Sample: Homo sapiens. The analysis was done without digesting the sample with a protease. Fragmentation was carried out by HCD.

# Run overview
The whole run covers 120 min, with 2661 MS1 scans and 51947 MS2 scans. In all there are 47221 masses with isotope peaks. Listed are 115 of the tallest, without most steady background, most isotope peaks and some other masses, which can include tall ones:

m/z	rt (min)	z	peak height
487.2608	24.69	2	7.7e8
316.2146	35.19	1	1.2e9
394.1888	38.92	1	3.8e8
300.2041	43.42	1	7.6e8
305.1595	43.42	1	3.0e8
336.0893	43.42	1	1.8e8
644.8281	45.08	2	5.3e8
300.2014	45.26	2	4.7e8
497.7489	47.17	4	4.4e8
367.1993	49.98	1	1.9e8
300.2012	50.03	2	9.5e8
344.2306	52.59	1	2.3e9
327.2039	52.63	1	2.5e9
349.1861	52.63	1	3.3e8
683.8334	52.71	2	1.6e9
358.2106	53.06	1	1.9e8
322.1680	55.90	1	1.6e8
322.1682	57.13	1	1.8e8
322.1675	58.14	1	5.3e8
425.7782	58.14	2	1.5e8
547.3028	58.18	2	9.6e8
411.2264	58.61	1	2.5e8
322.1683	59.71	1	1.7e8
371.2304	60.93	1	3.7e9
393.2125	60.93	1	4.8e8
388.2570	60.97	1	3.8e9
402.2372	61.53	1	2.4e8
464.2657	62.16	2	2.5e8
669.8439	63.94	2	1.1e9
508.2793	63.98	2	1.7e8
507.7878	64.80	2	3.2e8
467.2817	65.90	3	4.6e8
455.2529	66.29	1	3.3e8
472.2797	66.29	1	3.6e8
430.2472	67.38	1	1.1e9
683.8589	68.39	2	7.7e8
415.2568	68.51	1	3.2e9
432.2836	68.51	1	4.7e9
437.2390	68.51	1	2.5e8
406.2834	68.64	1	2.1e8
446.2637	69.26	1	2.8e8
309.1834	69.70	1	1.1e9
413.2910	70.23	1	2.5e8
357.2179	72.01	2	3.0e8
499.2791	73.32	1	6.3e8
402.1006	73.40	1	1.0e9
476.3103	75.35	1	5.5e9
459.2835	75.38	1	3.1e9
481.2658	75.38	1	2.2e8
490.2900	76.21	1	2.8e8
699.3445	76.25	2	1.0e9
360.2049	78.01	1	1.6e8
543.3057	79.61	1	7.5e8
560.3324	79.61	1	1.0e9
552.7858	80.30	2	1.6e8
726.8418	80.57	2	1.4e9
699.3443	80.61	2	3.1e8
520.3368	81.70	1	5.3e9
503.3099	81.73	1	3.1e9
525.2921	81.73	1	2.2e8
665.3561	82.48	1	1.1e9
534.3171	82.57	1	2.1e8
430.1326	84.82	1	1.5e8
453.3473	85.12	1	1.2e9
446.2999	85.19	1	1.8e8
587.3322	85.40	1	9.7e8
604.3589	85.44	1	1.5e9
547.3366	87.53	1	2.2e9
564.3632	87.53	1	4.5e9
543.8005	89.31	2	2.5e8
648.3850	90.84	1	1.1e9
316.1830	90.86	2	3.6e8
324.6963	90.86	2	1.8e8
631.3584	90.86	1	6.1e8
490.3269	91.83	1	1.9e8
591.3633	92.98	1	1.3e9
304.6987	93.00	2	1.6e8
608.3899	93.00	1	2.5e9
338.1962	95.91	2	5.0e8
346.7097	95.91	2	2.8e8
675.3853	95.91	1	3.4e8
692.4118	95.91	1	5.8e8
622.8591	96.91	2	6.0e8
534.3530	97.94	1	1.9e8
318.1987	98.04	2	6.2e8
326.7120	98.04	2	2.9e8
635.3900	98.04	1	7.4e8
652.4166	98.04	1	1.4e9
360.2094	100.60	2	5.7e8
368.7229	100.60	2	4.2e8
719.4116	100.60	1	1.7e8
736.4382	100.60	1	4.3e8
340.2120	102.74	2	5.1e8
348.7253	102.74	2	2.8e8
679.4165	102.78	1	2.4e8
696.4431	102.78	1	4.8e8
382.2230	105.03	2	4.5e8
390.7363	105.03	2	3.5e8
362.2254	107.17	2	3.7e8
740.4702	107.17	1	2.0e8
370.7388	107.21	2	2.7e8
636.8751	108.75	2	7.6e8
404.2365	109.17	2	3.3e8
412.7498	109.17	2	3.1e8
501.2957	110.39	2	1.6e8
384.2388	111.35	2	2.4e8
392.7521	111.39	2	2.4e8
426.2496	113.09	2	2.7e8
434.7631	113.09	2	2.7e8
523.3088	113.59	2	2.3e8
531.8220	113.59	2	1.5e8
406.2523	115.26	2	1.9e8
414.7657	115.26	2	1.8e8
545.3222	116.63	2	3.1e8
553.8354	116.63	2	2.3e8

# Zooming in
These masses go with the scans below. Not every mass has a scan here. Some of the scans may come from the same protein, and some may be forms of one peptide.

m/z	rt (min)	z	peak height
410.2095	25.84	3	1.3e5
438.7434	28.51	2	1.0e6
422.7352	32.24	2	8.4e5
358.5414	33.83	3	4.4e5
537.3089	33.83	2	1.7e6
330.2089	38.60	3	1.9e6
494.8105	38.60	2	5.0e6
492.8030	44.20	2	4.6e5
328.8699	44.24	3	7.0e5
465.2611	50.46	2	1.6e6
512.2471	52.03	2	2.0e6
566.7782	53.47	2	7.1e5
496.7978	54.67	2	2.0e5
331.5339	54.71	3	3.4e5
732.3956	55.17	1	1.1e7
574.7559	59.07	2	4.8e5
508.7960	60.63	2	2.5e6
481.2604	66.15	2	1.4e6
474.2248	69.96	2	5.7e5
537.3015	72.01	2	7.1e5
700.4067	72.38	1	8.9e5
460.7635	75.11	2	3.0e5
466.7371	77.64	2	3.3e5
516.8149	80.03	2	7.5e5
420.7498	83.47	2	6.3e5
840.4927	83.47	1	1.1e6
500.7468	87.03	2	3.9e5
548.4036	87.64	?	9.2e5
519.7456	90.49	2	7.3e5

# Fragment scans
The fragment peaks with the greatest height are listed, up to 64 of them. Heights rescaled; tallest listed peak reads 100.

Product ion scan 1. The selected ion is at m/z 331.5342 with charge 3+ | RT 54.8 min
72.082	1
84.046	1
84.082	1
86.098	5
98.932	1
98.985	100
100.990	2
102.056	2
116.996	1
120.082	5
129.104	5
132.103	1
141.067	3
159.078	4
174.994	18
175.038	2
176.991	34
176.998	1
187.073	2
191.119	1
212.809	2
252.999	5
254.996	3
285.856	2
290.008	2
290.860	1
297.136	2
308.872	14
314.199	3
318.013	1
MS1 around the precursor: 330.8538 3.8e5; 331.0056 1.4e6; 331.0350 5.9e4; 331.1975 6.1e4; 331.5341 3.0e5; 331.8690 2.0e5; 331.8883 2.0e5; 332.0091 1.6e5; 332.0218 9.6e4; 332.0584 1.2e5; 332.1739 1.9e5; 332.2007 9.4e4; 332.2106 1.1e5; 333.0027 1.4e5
Labelled peaks: immonium E-H2O 84.046, immonium K-NH3 84.082, immonium L/I 86.098, immonium E 102.056, immonium F 120.082, y(1) 132.103, a(2) 159.078, b(2) 187.073
First choice: GEFAKLSKI, 90%

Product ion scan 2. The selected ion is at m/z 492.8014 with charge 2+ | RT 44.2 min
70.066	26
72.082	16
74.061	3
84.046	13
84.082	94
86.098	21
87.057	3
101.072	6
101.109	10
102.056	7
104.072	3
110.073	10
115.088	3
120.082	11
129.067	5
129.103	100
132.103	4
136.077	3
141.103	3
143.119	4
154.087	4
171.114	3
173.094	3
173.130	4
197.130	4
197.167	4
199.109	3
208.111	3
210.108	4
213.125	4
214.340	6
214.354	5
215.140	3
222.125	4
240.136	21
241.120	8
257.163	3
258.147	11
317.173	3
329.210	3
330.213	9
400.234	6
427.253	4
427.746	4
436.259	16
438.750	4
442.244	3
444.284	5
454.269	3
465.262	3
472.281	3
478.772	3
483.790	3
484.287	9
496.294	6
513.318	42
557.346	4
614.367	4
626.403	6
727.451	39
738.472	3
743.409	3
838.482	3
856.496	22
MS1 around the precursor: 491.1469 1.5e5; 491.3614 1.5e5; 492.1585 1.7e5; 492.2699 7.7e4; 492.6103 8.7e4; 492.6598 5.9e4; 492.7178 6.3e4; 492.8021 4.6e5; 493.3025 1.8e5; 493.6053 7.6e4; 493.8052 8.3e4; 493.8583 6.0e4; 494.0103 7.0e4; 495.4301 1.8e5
Labelled peaks: immonium P 70.066, immonium T 74.061, immonium E-H2O 84.046, immonium K-NH3 84.082, immonium L/I 86.098, a(1) 101.109, immonium E 102.056, y(1) 132.103, b(2)-H2O 240.136, b(2)-NH3 241.120, y(5) 2+ 257.163, b(2) 258.147, b(8) 2+ 427.253, a(4) 444.284, b(4)-H2O 454.269, b(4) 472.281, precursor-H2O 2+ 483.790, precursor-NH3 2+ 484.287, y(5)-NH3 496.294, y(5) 513.318, y(6) 626.403, y(7) 727.451, y(8)-H2O 838.482, y(8) 856.496
First choice: KETLPGARI, 99%

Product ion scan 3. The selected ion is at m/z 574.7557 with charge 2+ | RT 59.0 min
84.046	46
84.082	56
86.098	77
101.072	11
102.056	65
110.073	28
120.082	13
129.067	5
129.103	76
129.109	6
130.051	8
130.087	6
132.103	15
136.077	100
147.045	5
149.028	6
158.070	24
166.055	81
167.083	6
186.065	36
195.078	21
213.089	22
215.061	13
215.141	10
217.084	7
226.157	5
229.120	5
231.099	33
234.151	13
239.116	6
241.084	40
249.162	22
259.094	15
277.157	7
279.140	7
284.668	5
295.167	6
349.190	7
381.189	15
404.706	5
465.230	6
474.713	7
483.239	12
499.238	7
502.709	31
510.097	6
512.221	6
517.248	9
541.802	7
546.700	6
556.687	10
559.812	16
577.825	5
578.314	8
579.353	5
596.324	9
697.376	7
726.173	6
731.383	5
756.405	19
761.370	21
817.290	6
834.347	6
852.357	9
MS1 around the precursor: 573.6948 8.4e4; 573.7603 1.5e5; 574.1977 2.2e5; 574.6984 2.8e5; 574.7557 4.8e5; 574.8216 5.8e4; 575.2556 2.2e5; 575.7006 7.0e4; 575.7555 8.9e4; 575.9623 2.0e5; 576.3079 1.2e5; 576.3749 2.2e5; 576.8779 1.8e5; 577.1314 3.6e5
Labelled peaks: immonium E-H2O 84.046, immonium L/I 86.098, a(1) 102.056, immonium H 110.073, immonium F 120.082, y(1) 166.055, y(2)-CH4SO 215.141, a(2) 231.099, b(2)-H2O 241.084, b(2) 259.094, y(2) 279.140, y(6)-CH4SO 2+ 349.190, y(6) 2+ 381.189, internal-PFHT 483.239, y(4)-H2O 499.238, y(4) 517.248, internal-PFHTI 596.324, y(6)-CH4SO 697.376, y(6) 761.370, b(7)-H2O 852.357
First choice: EEEPFHTIM(+15.99), 99%

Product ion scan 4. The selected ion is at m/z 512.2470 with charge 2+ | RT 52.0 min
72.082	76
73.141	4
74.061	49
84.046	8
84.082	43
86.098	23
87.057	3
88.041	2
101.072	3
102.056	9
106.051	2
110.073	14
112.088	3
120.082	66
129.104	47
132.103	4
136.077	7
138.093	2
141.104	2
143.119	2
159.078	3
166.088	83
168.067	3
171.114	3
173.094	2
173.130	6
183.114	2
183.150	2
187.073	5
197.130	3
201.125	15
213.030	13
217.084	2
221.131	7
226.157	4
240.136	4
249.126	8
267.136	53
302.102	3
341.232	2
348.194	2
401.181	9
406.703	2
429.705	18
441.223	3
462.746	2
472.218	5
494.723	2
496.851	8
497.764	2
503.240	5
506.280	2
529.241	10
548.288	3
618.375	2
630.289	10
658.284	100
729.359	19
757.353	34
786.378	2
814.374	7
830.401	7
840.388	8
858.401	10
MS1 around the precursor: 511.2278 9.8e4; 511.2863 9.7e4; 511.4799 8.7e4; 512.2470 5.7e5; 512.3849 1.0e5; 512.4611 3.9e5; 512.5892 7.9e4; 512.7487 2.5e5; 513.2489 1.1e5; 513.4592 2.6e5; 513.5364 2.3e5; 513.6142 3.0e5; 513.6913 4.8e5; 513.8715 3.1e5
Labelled peaks: immonium V 72.082, immonium T 74.061, immonium E-H2O 84.046, immonium D 88.041, immonium E 102.056, immonium R-NH3 112.088, immonium F 120.082, internal-DA-CO 159.078, y(1) 166.088, internal-VT-CO 173.130, internal-VT-H2O 183.114, internal-DA 187.073, internal-VT 201.125, y(2)-H2O 249.126, y(2) 267.136, y(3)-H2O 348.194, b(3) 401.181, b(8) 2+ 429.705, b(4) 472.218, precursor-H2O 2+ 503.240, b(5) 529.241, a(6) 630.289, b(6) 658.284, a(7) 729.359, b(7) 757.353, a(8) 830.401, b(8)-H2O 840.388, b(8) 858.401
First choice: REDAGEVTF, 99%

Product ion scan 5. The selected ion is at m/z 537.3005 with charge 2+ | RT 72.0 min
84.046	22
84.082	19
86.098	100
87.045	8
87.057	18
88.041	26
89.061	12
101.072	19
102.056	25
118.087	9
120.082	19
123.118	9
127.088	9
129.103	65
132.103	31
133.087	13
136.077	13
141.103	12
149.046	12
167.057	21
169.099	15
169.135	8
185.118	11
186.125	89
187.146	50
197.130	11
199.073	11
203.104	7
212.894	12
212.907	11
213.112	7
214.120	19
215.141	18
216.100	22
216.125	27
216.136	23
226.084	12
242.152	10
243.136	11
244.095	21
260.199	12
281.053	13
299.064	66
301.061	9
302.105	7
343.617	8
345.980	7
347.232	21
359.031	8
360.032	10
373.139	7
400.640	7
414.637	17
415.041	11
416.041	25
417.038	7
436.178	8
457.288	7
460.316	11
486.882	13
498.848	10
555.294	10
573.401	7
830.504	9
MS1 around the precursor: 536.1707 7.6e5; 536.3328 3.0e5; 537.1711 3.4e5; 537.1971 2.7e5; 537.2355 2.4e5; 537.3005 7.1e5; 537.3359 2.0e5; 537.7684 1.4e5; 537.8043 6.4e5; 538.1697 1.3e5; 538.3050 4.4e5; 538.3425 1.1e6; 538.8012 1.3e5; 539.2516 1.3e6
Labelled peaks: immonium E-H2O 84.046, immonium K-NH3 84.082, immonium L/I 86.098, a(1) 87.057, immonium Q 101.072, immonium E 102.056, y(1) 132.103, a(2) 216.100, b(2)-H2O 226.084, b(2) 244.095, y(2) 260.199, y(3) 347.232, b(3) 373.139, y(4) 460.316, y(5) 573.401, y(7) 830.504
First choice: NEEQLISKL, 99%

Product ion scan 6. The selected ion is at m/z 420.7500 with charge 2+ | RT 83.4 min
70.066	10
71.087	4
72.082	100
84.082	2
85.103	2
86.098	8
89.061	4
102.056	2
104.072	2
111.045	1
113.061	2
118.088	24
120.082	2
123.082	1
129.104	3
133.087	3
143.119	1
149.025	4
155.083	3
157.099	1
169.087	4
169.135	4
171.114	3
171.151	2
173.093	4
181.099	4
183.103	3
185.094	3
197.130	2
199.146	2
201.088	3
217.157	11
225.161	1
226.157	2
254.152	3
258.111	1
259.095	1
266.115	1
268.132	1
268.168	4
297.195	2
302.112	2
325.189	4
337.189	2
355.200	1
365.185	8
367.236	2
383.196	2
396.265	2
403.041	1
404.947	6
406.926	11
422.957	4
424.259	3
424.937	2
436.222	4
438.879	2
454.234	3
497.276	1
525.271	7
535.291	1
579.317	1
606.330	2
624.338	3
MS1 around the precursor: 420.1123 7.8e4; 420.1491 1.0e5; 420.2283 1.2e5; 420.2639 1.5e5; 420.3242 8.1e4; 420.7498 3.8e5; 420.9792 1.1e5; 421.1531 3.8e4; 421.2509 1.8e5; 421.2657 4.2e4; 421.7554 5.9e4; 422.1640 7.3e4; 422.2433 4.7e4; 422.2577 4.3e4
Labelled peaks: immonium P 70.066, immonium V 72.082, immonium E 102.056, y(1) 118.088, internal-VA-CO 143.119, internal-GP 155.083, internal-PV-CO 169.135, internal-VA 171.114, a(2) 173.093, internal-PV 197.130, y(2)-H2O 199.146, b(2) 201.088, y(2) 217.157, internal-GPV 254.152, b(3) 258.111, internal-PVA 268.168, internal-GPVA 325.189, internal-PVAV 367.236, internal-EGPV 383.196, b(5)-H2O 436.222, b(5) 454.234, a(6) 497.276, b(6) 525.271, b(7)-H2O 606.330, b(7) 624.338
First choice: AEGPVAVVV, 99%

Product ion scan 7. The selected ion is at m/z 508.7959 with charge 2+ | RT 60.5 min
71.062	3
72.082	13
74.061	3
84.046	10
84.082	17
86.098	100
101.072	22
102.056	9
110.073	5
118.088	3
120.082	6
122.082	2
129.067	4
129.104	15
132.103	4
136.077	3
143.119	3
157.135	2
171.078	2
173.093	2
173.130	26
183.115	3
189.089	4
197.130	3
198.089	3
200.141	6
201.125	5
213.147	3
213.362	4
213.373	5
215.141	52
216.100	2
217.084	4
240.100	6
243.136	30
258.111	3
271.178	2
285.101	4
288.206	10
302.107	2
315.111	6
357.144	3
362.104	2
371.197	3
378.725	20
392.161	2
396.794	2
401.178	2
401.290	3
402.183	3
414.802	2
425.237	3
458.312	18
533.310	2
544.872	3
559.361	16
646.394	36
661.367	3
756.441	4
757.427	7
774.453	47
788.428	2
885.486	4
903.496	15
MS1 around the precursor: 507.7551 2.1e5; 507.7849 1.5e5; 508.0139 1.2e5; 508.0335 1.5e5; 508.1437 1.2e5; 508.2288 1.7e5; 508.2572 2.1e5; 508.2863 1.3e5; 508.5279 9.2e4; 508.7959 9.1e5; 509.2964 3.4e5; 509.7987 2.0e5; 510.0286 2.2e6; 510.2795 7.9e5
Labelled peaks: immonium T 74.061, immonium E-H2O 84.046, immonium L/I 86.098, immonium Q 101.072, immonium E 102.056, y(1) 132.103, internal-ST-H2O 171.078, internal-ST 189.089, internal-QS-H2O 198.089, a(2) 215.141, internal-QS 216.100, internal-EQ-H2O 240.100, b(2) 243.136, internal-EQ 258.111, y(2)-NH3 271.178, y(2) 288.206, b(3) 371.197, y(7)-H2O 2+ 378.725, y(3) 401.290, y(4) 458.312, y(5) 559.361, y(6) 646.394, y(7)-H2O 756.441, y(7)-NH3 757.427, y(7) 774.453, b(8) 885.486, y(8) 903.496
First choice: IEQSTGIRL, 99%

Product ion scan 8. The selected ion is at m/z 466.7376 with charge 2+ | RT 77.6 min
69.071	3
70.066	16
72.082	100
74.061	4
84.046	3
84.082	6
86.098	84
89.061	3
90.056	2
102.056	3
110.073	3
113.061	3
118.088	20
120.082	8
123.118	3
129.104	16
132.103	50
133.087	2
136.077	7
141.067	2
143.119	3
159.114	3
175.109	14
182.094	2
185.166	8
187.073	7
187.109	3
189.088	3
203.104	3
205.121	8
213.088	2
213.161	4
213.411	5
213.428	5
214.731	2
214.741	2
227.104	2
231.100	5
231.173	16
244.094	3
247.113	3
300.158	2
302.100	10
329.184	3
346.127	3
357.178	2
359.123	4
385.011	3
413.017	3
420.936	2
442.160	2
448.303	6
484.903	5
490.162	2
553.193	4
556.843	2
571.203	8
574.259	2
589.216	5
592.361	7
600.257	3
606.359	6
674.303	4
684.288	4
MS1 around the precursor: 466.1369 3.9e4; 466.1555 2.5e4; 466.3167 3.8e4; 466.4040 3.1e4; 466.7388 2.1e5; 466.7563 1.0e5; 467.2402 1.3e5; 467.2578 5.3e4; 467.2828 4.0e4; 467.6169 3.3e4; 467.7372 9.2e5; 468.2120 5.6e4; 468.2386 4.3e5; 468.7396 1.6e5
Labelled peaks: immonium V 72.082, a(1) 74.061, immonium E-H2O 84.046, immonium L/I 86.098, immonium E 102.056, y(1) 132.103, internal-GE 187.073, a(2) 203.104, b(2)-H2O 213.088, y(2)-H2O 213.161, b(2) 231.100, y(2) 231.173, internal-GEG 244.094, internal-EGI 300.158, internal-EDG 302.100, b(3) 346.127, internal-GEGI 357.178, internal-DGEG 359.123, b(6)-H2O 571.203, b(6) 589.216, b(7)-H2O 684.288
First choice: TEDGEGIVI, 90% or TEEDNLVI, 5%
The evidence is split between these peptides.

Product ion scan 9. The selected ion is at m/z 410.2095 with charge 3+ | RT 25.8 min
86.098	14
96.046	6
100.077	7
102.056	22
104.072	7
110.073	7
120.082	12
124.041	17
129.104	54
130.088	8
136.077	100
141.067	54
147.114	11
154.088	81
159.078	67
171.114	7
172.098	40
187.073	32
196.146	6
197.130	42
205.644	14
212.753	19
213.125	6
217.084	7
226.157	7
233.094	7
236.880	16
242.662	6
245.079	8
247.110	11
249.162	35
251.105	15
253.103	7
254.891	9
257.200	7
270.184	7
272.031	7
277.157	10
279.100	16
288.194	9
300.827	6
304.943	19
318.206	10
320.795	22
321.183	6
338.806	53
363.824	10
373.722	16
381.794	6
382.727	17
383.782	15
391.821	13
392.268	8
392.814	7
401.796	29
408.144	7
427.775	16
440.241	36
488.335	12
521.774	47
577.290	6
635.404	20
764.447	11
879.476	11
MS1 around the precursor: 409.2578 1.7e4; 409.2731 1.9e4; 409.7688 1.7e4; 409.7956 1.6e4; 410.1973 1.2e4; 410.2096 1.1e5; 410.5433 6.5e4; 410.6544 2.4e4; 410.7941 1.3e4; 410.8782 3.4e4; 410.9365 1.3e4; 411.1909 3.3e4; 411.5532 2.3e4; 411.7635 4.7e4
Labelled peaks: immonium E 102.056, immonium F 120.082, y(1)-H2O 129.104, y(1)-NH3 130.088, immonium Y 136.077, y(1) 147.114, a(2) 159.078, b(2) 187.073, y(2)-H2O 257.200, y(5) 2+ 318.206, y(6)-H2O 2+ 373.722, y(6) 2+ 382.727, internal-EYD 408.144, y(7) 2+ 440.241, y(4) 488.335, y(8) 2+ 521.774, y(9)-H2O 2+ 577.290, y(5) 635.404, y(6) 764.447, y(7) 879.476
First choice: GEYDEFGRKK, 99%

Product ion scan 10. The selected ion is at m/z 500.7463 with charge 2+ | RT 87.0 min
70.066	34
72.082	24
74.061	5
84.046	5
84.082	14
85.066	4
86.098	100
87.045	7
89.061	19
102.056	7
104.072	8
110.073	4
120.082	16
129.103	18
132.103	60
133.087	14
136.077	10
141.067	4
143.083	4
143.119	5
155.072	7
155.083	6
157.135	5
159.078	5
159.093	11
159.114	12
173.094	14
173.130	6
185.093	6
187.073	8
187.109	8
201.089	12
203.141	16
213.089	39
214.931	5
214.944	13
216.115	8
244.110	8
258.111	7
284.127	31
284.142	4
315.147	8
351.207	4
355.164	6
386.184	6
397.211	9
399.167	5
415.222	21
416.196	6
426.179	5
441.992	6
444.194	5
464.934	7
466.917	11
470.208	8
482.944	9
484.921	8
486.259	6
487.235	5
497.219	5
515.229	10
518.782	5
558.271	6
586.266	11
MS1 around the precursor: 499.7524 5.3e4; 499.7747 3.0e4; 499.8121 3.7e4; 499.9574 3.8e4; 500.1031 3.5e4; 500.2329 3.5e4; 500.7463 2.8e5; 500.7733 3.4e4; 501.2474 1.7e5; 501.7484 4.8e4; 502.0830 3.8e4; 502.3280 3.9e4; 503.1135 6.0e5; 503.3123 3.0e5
Labelled peaks: immonium P 70.066, immonium E-H2O 84.046, immonium L/I 86.098, immonium E 102.056, y(1) 132.103, internal-AA 143.083, internal-EG-CO 159.078, immonium W 159.093, a(2) 173.094, internal-PD-CO 185.093, internal-EG 187.073, b(2) 201.089, y(2) 203.141, internal-PD 213.089, internal-GW-CO 216.115, internal-GW 244.110, b(3) 258.111, internal-APD 284.127, internal-GWA 315.147, internal-AAPD 355.164, internal-GWAA 386.184, y(4)-H2O 397.211, y(4) 415.222, a(4) 416.196, b(4)-H2O 426.179, b(4) 444.194, y(5) 486.259, a(5) 487.235, b(5)-H2O 497.219, b(5) 515.229, a(6) 558.271, b(6) 586.266
First choice: AEGWAAPDAL, 99%

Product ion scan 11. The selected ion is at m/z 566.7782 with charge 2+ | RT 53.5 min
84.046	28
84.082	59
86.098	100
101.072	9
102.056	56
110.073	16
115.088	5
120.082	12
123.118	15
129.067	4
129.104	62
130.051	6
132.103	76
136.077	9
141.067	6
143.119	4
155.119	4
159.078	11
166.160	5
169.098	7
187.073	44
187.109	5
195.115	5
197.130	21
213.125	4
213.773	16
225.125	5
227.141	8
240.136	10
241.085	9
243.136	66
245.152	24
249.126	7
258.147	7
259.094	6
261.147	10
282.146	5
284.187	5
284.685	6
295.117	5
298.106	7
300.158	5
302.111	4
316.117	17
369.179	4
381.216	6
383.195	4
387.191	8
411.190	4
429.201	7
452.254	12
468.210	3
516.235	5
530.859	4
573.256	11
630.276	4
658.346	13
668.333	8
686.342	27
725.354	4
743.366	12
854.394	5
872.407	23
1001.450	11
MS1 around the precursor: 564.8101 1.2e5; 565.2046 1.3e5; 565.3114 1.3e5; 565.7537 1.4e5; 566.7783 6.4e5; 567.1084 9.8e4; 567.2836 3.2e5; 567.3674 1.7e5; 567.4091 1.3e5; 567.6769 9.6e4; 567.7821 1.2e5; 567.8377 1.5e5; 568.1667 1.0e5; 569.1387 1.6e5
Labelled peaks: immonium E-H2O 84.046, immonium K-NH3 84.082, immonium L/I 86.098, immonium E 102.056, y(1) 132.103, internal-EG-CO 159.078, internal-EG 187.073, b(2)-H2O 240.136, internal-EE-H2O 241.085, y(2)-H2O 243.136, b(2) 258.147, internal-EE 259.094, y(2) 261.147, internal-EGI-H2O 282.146, internal-EEG-H2O 298.106, internal-EGI 300.158, internal-EEG 316.117, b(3)-H2O 369.179, b(3) 387.191, y(4)-H2O 429.201, b(4) 516.235, b(5) 573.256, a(6) 658.346, b(6)-H2O 668.333, b(6) 686.342, b(7)-H2O 725.354, b(7) 743.366, b(8)-H2O 854.394, b(8) 872.407, b(9) 1001.450
First choice: KEEEGIGEEL, 99%

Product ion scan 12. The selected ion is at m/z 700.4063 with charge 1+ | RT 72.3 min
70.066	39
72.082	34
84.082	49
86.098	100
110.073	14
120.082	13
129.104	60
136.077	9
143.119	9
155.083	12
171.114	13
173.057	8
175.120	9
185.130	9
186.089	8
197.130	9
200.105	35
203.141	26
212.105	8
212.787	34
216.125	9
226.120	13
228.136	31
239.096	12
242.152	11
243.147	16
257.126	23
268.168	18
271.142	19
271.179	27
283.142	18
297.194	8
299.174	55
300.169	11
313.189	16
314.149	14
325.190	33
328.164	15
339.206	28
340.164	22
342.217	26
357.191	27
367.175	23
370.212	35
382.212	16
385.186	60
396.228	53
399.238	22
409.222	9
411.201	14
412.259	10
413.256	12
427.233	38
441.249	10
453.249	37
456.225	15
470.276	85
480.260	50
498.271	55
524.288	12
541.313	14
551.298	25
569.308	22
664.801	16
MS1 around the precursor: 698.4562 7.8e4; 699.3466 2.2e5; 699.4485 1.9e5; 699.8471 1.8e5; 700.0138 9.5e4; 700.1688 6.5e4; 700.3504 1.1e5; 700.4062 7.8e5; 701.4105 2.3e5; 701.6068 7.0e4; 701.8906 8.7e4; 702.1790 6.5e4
Labelled peaks: immonium L/I 86.098, y(2)-H2O 185.130, internal-AGG 186.089, b(3) 200.105, y(2) 203.141, internal-GGL 228.136, internal-GLA 242.152, a(4) 243.147, internal-GAAG 257.126, b(4) 271.142, internal-AGGL 299.174, a(5) 300.169, b(5) 328.164, a(6) 357.191, b(6)-H2O 367.175, b(6) 385.186, a(7) 470.276, b(7)-H2O 480.260, b(7) 498.271, a(8) 541.313, b(8)-H2O 551.298, b(8) 569.308
First choice: AGAAGGLAL, 50% or AAGVAGAAL, 45%
The evidence is split between these peptides.

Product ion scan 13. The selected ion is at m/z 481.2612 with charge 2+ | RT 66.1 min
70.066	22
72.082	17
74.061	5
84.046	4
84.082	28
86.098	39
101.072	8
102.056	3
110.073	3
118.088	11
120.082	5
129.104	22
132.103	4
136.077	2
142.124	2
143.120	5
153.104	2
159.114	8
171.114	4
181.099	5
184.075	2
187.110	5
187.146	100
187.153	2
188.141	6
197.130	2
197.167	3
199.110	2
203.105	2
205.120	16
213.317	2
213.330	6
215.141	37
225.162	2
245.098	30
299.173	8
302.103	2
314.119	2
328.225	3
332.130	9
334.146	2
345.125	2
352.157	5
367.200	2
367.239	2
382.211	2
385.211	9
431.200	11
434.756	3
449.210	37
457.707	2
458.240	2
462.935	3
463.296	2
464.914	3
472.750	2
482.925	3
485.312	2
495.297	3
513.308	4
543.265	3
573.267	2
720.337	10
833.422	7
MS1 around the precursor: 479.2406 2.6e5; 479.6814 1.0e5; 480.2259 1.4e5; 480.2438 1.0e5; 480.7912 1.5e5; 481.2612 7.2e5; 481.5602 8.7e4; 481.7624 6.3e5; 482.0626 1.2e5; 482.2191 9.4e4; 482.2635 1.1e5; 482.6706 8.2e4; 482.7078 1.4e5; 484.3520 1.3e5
Labelled peaks: immonium P 70.066, immonium V 72.082, a(1) 74.061, immonium Q-NH3 84.046, immonium L/I 86.098, immonium Q 101.072, y(1) 118.088, internal-IG-CO 143.120, internal-IG 171.114, y(2)-H2O 187.110, a(2) 187.146, b(2)-H2O 197.130, y(2) 205.120, b(2) 215.141, internal-PM(+15.99) 245.098, internal-IGQ 299.173, internal-PM(+15.99)S-H2O 314.119, b(3) 328.225, internal-PM(+15.99)S 332.130, y(3)-H2O 334.146, y(3) 352.157, b(4)-H2O 367.239, y(4)-CH4SO 385.211, y(4)-H2O 431.200, y(4) 449.210, precursor-NH3 2+ 472.750, a(5) 485.312, b(5)-H2O 495.297, b(5) 513.308
First choice: TIIGQPM(+15.99)SV, 99%

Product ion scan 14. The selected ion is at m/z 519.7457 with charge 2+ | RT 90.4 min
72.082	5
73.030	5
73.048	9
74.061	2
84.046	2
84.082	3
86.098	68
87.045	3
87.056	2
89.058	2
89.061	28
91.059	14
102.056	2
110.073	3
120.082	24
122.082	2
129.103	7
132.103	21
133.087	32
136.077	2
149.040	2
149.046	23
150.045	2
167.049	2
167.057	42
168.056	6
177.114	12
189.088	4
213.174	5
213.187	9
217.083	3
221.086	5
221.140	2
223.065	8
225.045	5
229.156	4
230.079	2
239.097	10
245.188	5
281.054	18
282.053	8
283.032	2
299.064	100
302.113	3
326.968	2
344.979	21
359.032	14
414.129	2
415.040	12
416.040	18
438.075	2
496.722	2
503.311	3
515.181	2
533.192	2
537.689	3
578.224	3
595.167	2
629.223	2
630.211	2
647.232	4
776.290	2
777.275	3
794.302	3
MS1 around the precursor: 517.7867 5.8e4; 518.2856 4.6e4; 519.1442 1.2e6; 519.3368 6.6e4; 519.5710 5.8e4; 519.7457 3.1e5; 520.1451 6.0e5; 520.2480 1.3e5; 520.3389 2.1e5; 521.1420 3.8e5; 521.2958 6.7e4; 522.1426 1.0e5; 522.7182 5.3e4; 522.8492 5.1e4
Labelled peaks: immonium E-H2O 84.046, immonium L/I 86.098, immonium N 87.056, immonium E 102.056, immonium F 120.082, y(1) 132.103, a(2) 189.088, b(2) 217.083, y(2) 245.188, b(5)-H2O 515.181, b(5) 533.192, b(6)-H2O 629.223, b(6)-NH3 630.211, b(6) 647.232, b(7)-H2O 776.290, b(7)-NH3 777.275, b(7) 794.302
First choice: SESNDNFLL, 99%

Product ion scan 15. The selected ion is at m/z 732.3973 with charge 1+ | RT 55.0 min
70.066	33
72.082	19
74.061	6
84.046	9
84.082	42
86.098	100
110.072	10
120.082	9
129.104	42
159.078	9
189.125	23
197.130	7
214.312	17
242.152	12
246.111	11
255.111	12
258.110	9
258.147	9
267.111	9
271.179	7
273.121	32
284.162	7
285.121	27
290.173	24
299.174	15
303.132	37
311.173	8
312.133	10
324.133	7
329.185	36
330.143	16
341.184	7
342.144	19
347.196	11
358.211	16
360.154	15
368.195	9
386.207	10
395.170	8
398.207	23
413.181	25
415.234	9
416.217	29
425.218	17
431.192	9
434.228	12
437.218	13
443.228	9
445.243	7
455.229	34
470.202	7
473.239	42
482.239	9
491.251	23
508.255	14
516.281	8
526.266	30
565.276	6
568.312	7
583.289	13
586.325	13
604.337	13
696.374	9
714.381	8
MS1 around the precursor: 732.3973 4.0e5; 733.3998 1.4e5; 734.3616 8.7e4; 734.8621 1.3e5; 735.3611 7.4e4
Labelled peaks: immonium T 74.061, immonium L/I 86.098, internal-GT 159.078, y(2) 189.125, b(3) 242.152, internal-SGT 246.111, internal-IGS 258.147, a(4) 271.179, y(3) 290.173, b(4) 299.174, internal-GSGT 303.132, y(4)-H2O 329.185, y(4) 347.196, a(5) 358.211, b(5)-H2O 368.195, b(5) 386.207, a(6) 415.234, y(5)-H2O 416.217, b(6)-H2O 425.218, y(5) 434.228, b(6) 443.228, y(6)-H2O 473.239, y(6) 491.251, b(7)-H2O 526.266, b(8)-H2O 583.289, y(7)-H2O 586.325, y(7) 604.337, precursor-H2O 714.381
First choice: GAIGSGTGI, 99%

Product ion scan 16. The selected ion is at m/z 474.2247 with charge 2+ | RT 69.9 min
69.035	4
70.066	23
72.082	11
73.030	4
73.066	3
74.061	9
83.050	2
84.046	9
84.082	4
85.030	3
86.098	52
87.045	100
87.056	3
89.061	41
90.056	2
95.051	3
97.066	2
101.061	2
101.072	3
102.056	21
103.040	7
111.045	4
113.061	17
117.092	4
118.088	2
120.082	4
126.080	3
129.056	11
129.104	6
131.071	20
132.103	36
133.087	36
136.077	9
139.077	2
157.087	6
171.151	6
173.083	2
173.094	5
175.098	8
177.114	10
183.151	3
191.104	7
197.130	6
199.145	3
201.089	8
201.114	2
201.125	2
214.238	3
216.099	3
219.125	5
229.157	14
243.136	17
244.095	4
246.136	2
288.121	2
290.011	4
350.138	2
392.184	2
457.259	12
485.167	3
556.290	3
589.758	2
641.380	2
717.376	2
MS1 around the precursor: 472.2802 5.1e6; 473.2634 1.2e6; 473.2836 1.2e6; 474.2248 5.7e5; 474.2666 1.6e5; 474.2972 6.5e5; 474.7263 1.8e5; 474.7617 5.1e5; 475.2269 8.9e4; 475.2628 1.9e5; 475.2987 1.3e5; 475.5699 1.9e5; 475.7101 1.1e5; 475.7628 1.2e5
Labelled peaks: immonium E-H2O 84.046, immonium L/I 86.098, a(1) 87.056, immonium E 102.056, y(1) 132.103, a(2) 216.099, y(2)-H2O 243.136, b(2) 244.095, b(5)-H2O 485.167
First choice: NEDGSLAEL, 90%

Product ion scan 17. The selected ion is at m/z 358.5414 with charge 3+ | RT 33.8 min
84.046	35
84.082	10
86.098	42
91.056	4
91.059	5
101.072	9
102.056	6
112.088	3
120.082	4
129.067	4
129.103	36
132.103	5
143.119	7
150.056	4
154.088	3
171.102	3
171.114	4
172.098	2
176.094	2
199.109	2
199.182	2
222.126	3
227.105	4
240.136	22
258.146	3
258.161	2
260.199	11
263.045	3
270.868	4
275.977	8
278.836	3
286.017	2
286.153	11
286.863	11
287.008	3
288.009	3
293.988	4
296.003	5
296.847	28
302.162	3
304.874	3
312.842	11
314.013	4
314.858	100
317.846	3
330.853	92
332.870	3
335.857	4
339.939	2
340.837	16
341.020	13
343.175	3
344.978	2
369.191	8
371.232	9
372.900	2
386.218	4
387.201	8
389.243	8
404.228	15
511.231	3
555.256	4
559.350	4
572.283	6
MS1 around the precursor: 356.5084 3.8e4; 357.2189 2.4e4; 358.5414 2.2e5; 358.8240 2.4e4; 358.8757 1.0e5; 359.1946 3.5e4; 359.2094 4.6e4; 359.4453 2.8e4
Labelled peaks: immonium E-H2O 84.046, immonium K-NH3 84.082, immonium L/I 86.098, immonium Q 101.072, immonium E 102.056, immonium R-NH3 112.088, y(1) 132.103, a(2) 258.161, y(2) 260.199, b(2) 286.153, b(3)-H2O 369.191, y(3)-H2O 371.232, y(7)-NH3 2+ 386.218, b(3) 387.201, y(3) 389.243, b(5)-NH3 555.256, y(5) 559.350, b(5) 572.283
First choice: RETQGIEKL, 99%

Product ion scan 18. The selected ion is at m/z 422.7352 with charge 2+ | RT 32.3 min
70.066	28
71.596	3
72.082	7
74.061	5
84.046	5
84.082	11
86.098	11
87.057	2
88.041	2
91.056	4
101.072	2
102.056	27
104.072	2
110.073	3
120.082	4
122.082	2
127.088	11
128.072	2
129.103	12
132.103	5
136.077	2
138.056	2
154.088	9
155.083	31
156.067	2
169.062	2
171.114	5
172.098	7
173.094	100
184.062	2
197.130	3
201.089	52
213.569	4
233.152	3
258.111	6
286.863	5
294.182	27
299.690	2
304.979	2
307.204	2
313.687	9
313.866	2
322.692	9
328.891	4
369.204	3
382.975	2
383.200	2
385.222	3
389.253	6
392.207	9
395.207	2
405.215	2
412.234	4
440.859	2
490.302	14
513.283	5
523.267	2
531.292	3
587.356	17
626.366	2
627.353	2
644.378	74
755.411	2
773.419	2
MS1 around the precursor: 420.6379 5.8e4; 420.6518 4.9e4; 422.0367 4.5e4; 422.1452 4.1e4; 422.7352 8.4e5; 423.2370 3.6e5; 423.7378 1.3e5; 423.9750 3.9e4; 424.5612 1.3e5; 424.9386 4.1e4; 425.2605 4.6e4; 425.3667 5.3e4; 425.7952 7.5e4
Labelled peaks: immonium P 70.066, immonium T 74.061, immonium E-H2O 84.046, immonium L/I 86.098, immonium E 102.056, internal-GP-CO 127.088, y(1) 132.103, internal-GP 155.083, a(2) 173.094, b(2) 201.089, y(2) 233.152, b(3) 258.111, y(5) 2+ 294.182, y(6)-H2O 2+ 313.687, y(6) 2+ 322.692, y(3) 389.253, internal-GPTR 412.234, y(4) 490.302, y(5) 587.356, y(6)-H2O 626.366, y(6)-NH3 627.353, y(6) 644.378, y(7)-H2O 755.411, y(7) 773.419
First choice: AEGPTRTL, 99%

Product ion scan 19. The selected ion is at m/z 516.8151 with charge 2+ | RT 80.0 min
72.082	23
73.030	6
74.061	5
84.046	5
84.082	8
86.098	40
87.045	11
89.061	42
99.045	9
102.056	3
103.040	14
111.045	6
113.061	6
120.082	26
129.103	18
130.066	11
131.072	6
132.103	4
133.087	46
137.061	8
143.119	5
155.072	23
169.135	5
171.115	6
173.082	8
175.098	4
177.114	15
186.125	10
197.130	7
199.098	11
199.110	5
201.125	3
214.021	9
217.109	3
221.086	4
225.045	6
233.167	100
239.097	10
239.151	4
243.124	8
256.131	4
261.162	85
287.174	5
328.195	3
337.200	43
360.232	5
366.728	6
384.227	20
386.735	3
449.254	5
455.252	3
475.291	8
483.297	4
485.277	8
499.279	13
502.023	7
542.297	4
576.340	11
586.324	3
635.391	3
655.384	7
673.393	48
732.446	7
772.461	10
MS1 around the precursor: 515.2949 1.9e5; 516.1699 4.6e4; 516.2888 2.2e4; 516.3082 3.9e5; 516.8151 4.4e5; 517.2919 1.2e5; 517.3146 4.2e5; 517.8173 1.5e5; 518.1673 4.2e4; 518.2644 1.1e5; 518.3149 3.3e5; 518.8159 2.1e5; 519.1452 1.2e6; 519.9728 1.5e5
Labelled peaks: immonium V 72.082, immonium T 74.061, immonium K-NH3 84.082, immonium L/I 86.098, immonium F 120.082, y(1) 132.103, internal-VP-CO 169.135, y(2)-H2O 171.115, internal-GK 186.125, internal-VP 197.130, internal-PT 199.110, a(2) 233.167, internal-PTG 256.131, b(2) 261.162, internal-TGK 287.174, y(7)-H2O 2+ 328.195, y(7) 2+ 337.200, b(3) 360.232, internal-PTGK 384.227, y(8) 2+ 386.735, y(5) 475.291, internal-PTGKT 485.277, internal-PTGKTG 542.297, y(6) 576.340, y(7)-H2O 655.384, y(7) 673.393, y(8) 772.461
First choice: FIVPTGKTGL, 99%

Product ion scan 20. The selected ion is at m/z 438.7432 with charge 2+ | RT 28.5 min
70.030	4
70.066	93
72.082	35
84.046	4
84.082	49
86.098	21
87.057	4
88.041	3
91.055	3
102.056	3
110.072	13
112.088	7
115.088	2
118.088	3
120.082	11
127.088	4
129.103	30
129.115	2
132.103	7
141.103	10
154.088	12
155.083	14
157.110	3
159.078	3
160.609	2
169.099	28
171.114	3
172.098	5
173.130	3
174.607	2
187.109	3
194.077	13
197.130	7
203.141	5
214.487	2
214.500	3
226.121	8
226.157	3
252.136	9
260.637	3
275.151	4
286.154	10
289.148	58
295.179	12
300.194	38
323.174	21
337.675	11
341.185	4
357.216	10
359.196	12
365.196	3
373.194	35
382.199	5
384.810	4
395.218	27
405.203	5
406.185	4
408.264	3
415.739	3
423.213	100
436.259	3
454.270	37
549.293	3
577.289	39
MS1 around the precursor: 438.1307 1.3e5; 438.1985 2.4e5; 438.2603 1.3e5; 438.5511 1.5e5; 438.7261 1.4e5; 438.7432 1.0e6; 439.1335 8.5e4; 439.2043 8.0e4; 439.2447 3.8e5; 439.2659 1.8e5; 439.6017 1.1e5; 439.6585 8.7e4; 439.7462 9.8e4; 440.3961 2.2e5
Labelled peaks: immonium P 70.066, immonium E-H2O 84.046, immonium L/I 86.098, immonium E 102.056, immonium H 110.072, immonium R-NH3 112.088, internal-PG-CO 127.088, a(1) 129.115, y(1) 132.103, internal-PA-CO 141.103, internal-PG 155.083, internal-PA 169.099, y(2) 203.141, internal-GPA 226.121, internal-PGP 252.136, b(4) 2+ 260.637, b(2) 286.154, b(5) 2+ 289.148, y(3) 300.194, internal-PGPA 323.174, b(6) 2+ 337.675, y(4) 357.216, b(7) 2+ 373.194, a(3) 395.218, b(3)-H2O 405.203, b(3)-NH3 406.185, b(3) 423.213, y(5) 454.270, a(5) 549.293, b(5) 577.289
First choice: REHPGPAL, 99%

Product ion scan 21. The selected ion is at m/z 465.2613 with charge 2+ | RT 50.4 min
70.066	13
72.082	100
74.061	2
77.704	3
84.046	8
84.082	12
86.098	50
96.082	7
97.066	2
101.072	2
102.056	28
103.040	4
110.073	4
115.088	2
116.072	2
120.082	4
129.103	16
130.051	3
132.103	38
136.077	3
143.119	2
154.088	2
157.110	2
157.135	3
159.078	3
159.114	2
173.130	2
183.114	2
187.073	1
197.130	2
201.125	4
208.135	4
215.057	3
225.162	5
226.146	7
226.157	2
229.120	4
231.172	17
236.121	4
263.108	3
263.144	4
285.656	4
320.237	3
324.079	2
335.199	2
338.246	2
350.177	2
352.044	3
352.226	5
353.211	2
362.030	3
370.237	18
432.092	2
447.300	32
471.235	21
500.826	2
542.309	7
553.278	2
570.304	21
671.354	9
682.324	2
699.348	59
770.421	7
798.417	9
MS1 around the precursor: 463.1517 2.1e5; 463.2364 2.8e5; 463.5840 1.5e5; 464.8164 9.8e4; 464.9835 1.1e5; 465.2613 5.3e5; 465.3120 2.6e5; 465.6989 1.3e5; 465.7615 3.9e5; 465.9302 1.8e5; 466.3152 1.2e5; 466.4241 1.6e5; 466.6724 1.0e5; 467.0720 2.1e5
Labelled peaks: immonium V 72.082, immonium E-H2O 84.046, immonium L/I 86.098, immonium Q 101.072, immonium E 102.056, y(1) 132.103, internal-EG-CO 159.078, internal-EG 187.073, internal-VE-CO 201.125, internal-VE 229.120, y(2) 231.172, b(4) 2+ 236.121, b(5) 2+ 285.656, b(6) 2+ 350.177, b(4) 471.235, a(5) 542.309, b(5)-NH3 553.278, b(5) 570.304, a(6) 671.354, b(6)-NH3 682.324, b(6) 699.348, a(7) 770.421, b(7) 798.417
First choice: REGQVEVL, 95%

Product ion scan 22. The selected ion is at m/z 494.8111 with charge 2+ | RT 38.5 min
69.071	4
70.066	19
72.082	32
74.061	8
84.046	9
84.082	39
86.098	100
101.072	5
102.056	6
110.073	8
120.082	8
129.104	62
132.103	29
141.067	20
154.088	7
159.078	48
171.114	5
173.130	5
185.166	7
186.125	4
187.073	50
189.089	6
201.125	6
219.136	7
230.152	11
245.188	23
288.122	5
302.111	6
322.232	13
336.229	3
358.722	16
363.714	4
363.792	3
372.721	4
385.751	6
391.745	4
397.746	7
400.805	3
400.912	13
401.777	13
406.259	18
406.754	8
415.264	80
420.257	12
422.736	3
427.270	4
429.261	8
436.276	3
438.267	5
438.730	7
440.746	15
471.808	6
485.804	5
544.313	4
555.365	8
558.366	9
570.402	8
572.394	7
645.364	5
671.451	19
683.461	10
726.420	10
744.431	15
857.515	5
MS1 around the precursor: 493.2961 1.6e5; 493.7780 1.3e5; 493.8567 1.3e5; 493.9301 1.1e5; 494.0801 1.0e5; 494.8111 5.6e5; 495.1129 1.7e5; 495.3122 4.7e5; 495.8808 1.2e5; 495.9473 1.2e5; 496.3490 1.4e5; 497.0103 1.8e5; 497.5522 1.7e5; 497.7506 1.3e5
Labelled peaks: immonium V 72.082, immonium T 74.061, immonium E-H2O 84.046, immonium K-NH3 84.082, immonium L/I 86.098, immonium E 102.056, y(1) 132.103, a(2) 159.078, internal-TV-CO 173.130, b(2) 187.073, internal-TV 201.125, internal-TK 230.152, y(2) 245.188, b(3) 288.122, b(7)-H2O 2+ 363.714, b(7) 2+ 372.721, y(7) 2+ 401.777, b(8)-H2O 2+ 420.257, b(8) 2+ 429.261, precursor-H2O 2+ 485.804, b(5) 544.313, b(6) 645.364, b(7)-H2O 726.420, b(7) 744.431, b(8) 857.515
First choice: GETKKTVIL, 95%

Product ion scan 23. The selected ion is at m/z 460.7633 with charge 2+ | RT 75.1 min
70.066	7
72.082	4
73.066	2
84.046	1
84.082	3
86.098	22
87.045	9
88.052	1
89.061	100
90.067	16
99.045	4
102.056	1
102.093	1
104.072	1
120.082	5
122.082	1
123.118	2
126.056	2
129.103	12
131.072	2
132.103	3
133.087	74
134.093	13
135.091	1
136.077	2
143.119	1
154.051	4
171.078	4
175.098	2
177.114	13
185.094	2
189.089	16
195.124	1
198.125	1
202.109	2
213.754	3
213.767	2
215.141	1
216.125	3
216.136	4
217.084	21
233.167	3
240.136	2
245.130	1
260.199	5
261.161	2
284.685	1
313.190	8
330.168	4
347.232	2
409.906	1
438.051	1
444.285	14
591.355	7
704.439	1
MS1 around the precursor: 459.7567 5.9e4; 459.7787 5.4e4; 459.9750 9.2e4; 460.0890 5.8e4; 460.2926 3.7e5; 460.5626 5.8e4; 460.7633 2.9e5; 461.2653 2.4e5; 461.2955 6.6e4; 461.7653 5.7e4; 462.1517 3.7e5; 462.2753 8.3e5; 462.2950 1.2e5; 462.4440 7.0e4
Labelled peaks: immonium P 70.066, immonium E-H2O 84.046, immonium K-NH3 84.082, immonium L/I 86.098, immonium E 102.056, immonium F 120.082, y(1) 132.103, a(2) 189.089, b(2) 217.084, y(2) 260.199, internal-PSK 313.190, b(3) 330.168, y(3) 347.232, y(4) 444.285, y(5) 591.355, y(6) 704.439
First choice: SEIFPSKL, 99%

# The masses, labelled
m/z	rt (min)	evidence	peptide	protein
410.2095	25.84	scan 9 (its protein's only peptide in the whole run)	GEYDEFGRKK	ZRANB2 (rests on one peptide)
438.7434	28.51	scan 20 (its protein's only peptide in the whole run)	REHPGPAL	CDH24 (rests on one peptide)
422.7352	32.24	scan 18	AEGPTRTL	OBSL1
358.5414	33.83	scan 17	RETQGIEKL	CTNND1
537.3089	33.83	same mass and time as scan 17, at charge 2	RETQGIEKL	CTNND1
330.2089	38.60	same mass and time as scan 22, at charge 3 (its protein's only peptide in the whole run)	GETKKTVIL	ADGRV1 (rests on one peptide)
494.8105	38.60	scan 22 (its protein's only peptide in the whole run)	GETKKTVIL	ADGRV1 (rests on one peptide)
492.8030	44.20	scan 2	KETLPGARI	MTR
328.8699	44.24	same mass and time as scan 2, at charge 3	KETLPGARI	MTR
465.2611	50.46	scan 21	REGQVEVL	CAVIN1
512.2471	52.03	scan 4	REDAGEVTF	OBSL1
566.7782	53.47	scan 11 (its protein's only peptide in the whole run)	KEEEGIGEEL	CFDP1 (rests on one peptide)
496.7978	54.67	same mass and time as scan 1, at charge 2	GEFAKLSKI	SMC5
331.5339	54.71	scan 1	GEFAKLSKI	SMC5
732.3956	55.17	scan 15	GAIGSGTGI	SEC61A1 (or a close relative)
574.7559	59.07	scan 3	EEEPFHTIM(+15.99)	NCAPD2
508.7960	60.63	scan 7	IEQSTGIRL	MTR
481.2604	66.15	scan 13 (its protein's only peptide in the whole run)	TIIGQPM(+15.99)SV	TRIM2 (rests on one peptide)
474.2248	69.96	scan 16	NEDGSLAEL	POLE
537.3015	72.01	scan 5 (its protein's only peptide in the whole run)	NEEQLISKL	ZSWIM6 (rests on one peptide)
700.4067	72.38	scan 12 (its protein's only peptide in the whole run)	AGAAGGLAL (uncertain)	EFNB3, if the peptide is right (rests on one peptide)
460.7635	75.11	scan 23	SEIFPSKL	DPH1
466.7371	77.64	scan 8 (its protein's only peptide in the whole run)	TEDGEGIVI	FOXK2 (rests on one peptide)
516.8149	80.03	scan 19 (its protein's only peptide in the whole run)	FIVPTGKTGL	FUBP1 (rests on one peptide)
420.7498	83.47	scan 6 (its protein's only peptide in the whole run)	AEGPVAVVV	ZNF598 (rests on one peptide)
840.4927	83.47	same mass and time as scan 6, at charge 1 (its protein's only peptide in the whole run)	AEGPVAVVV	ZNF598 (rests on one peptide)
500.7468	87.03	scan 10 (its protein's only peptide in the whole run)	AEGWAAPDAL	NOTCH1 (rests on one peptide)
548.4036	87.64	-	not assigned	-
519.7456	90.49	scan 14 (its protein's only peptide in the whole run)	SESNDNFLL	BBS7 (rests on one peptide)

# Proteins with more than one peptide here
- Scans 2 and 7: 2 peptides of Methionine synthase (MTR, Q99707). These scans cover residues 565-573 and 1195-1203 of its 1265 residues.
- Scans 4 and 18: 2 peptides of Obscurin-like protein 1 (OBSL1, O75147). These scans cover residues 489-497 and 1131-1138 of its 1896 residues.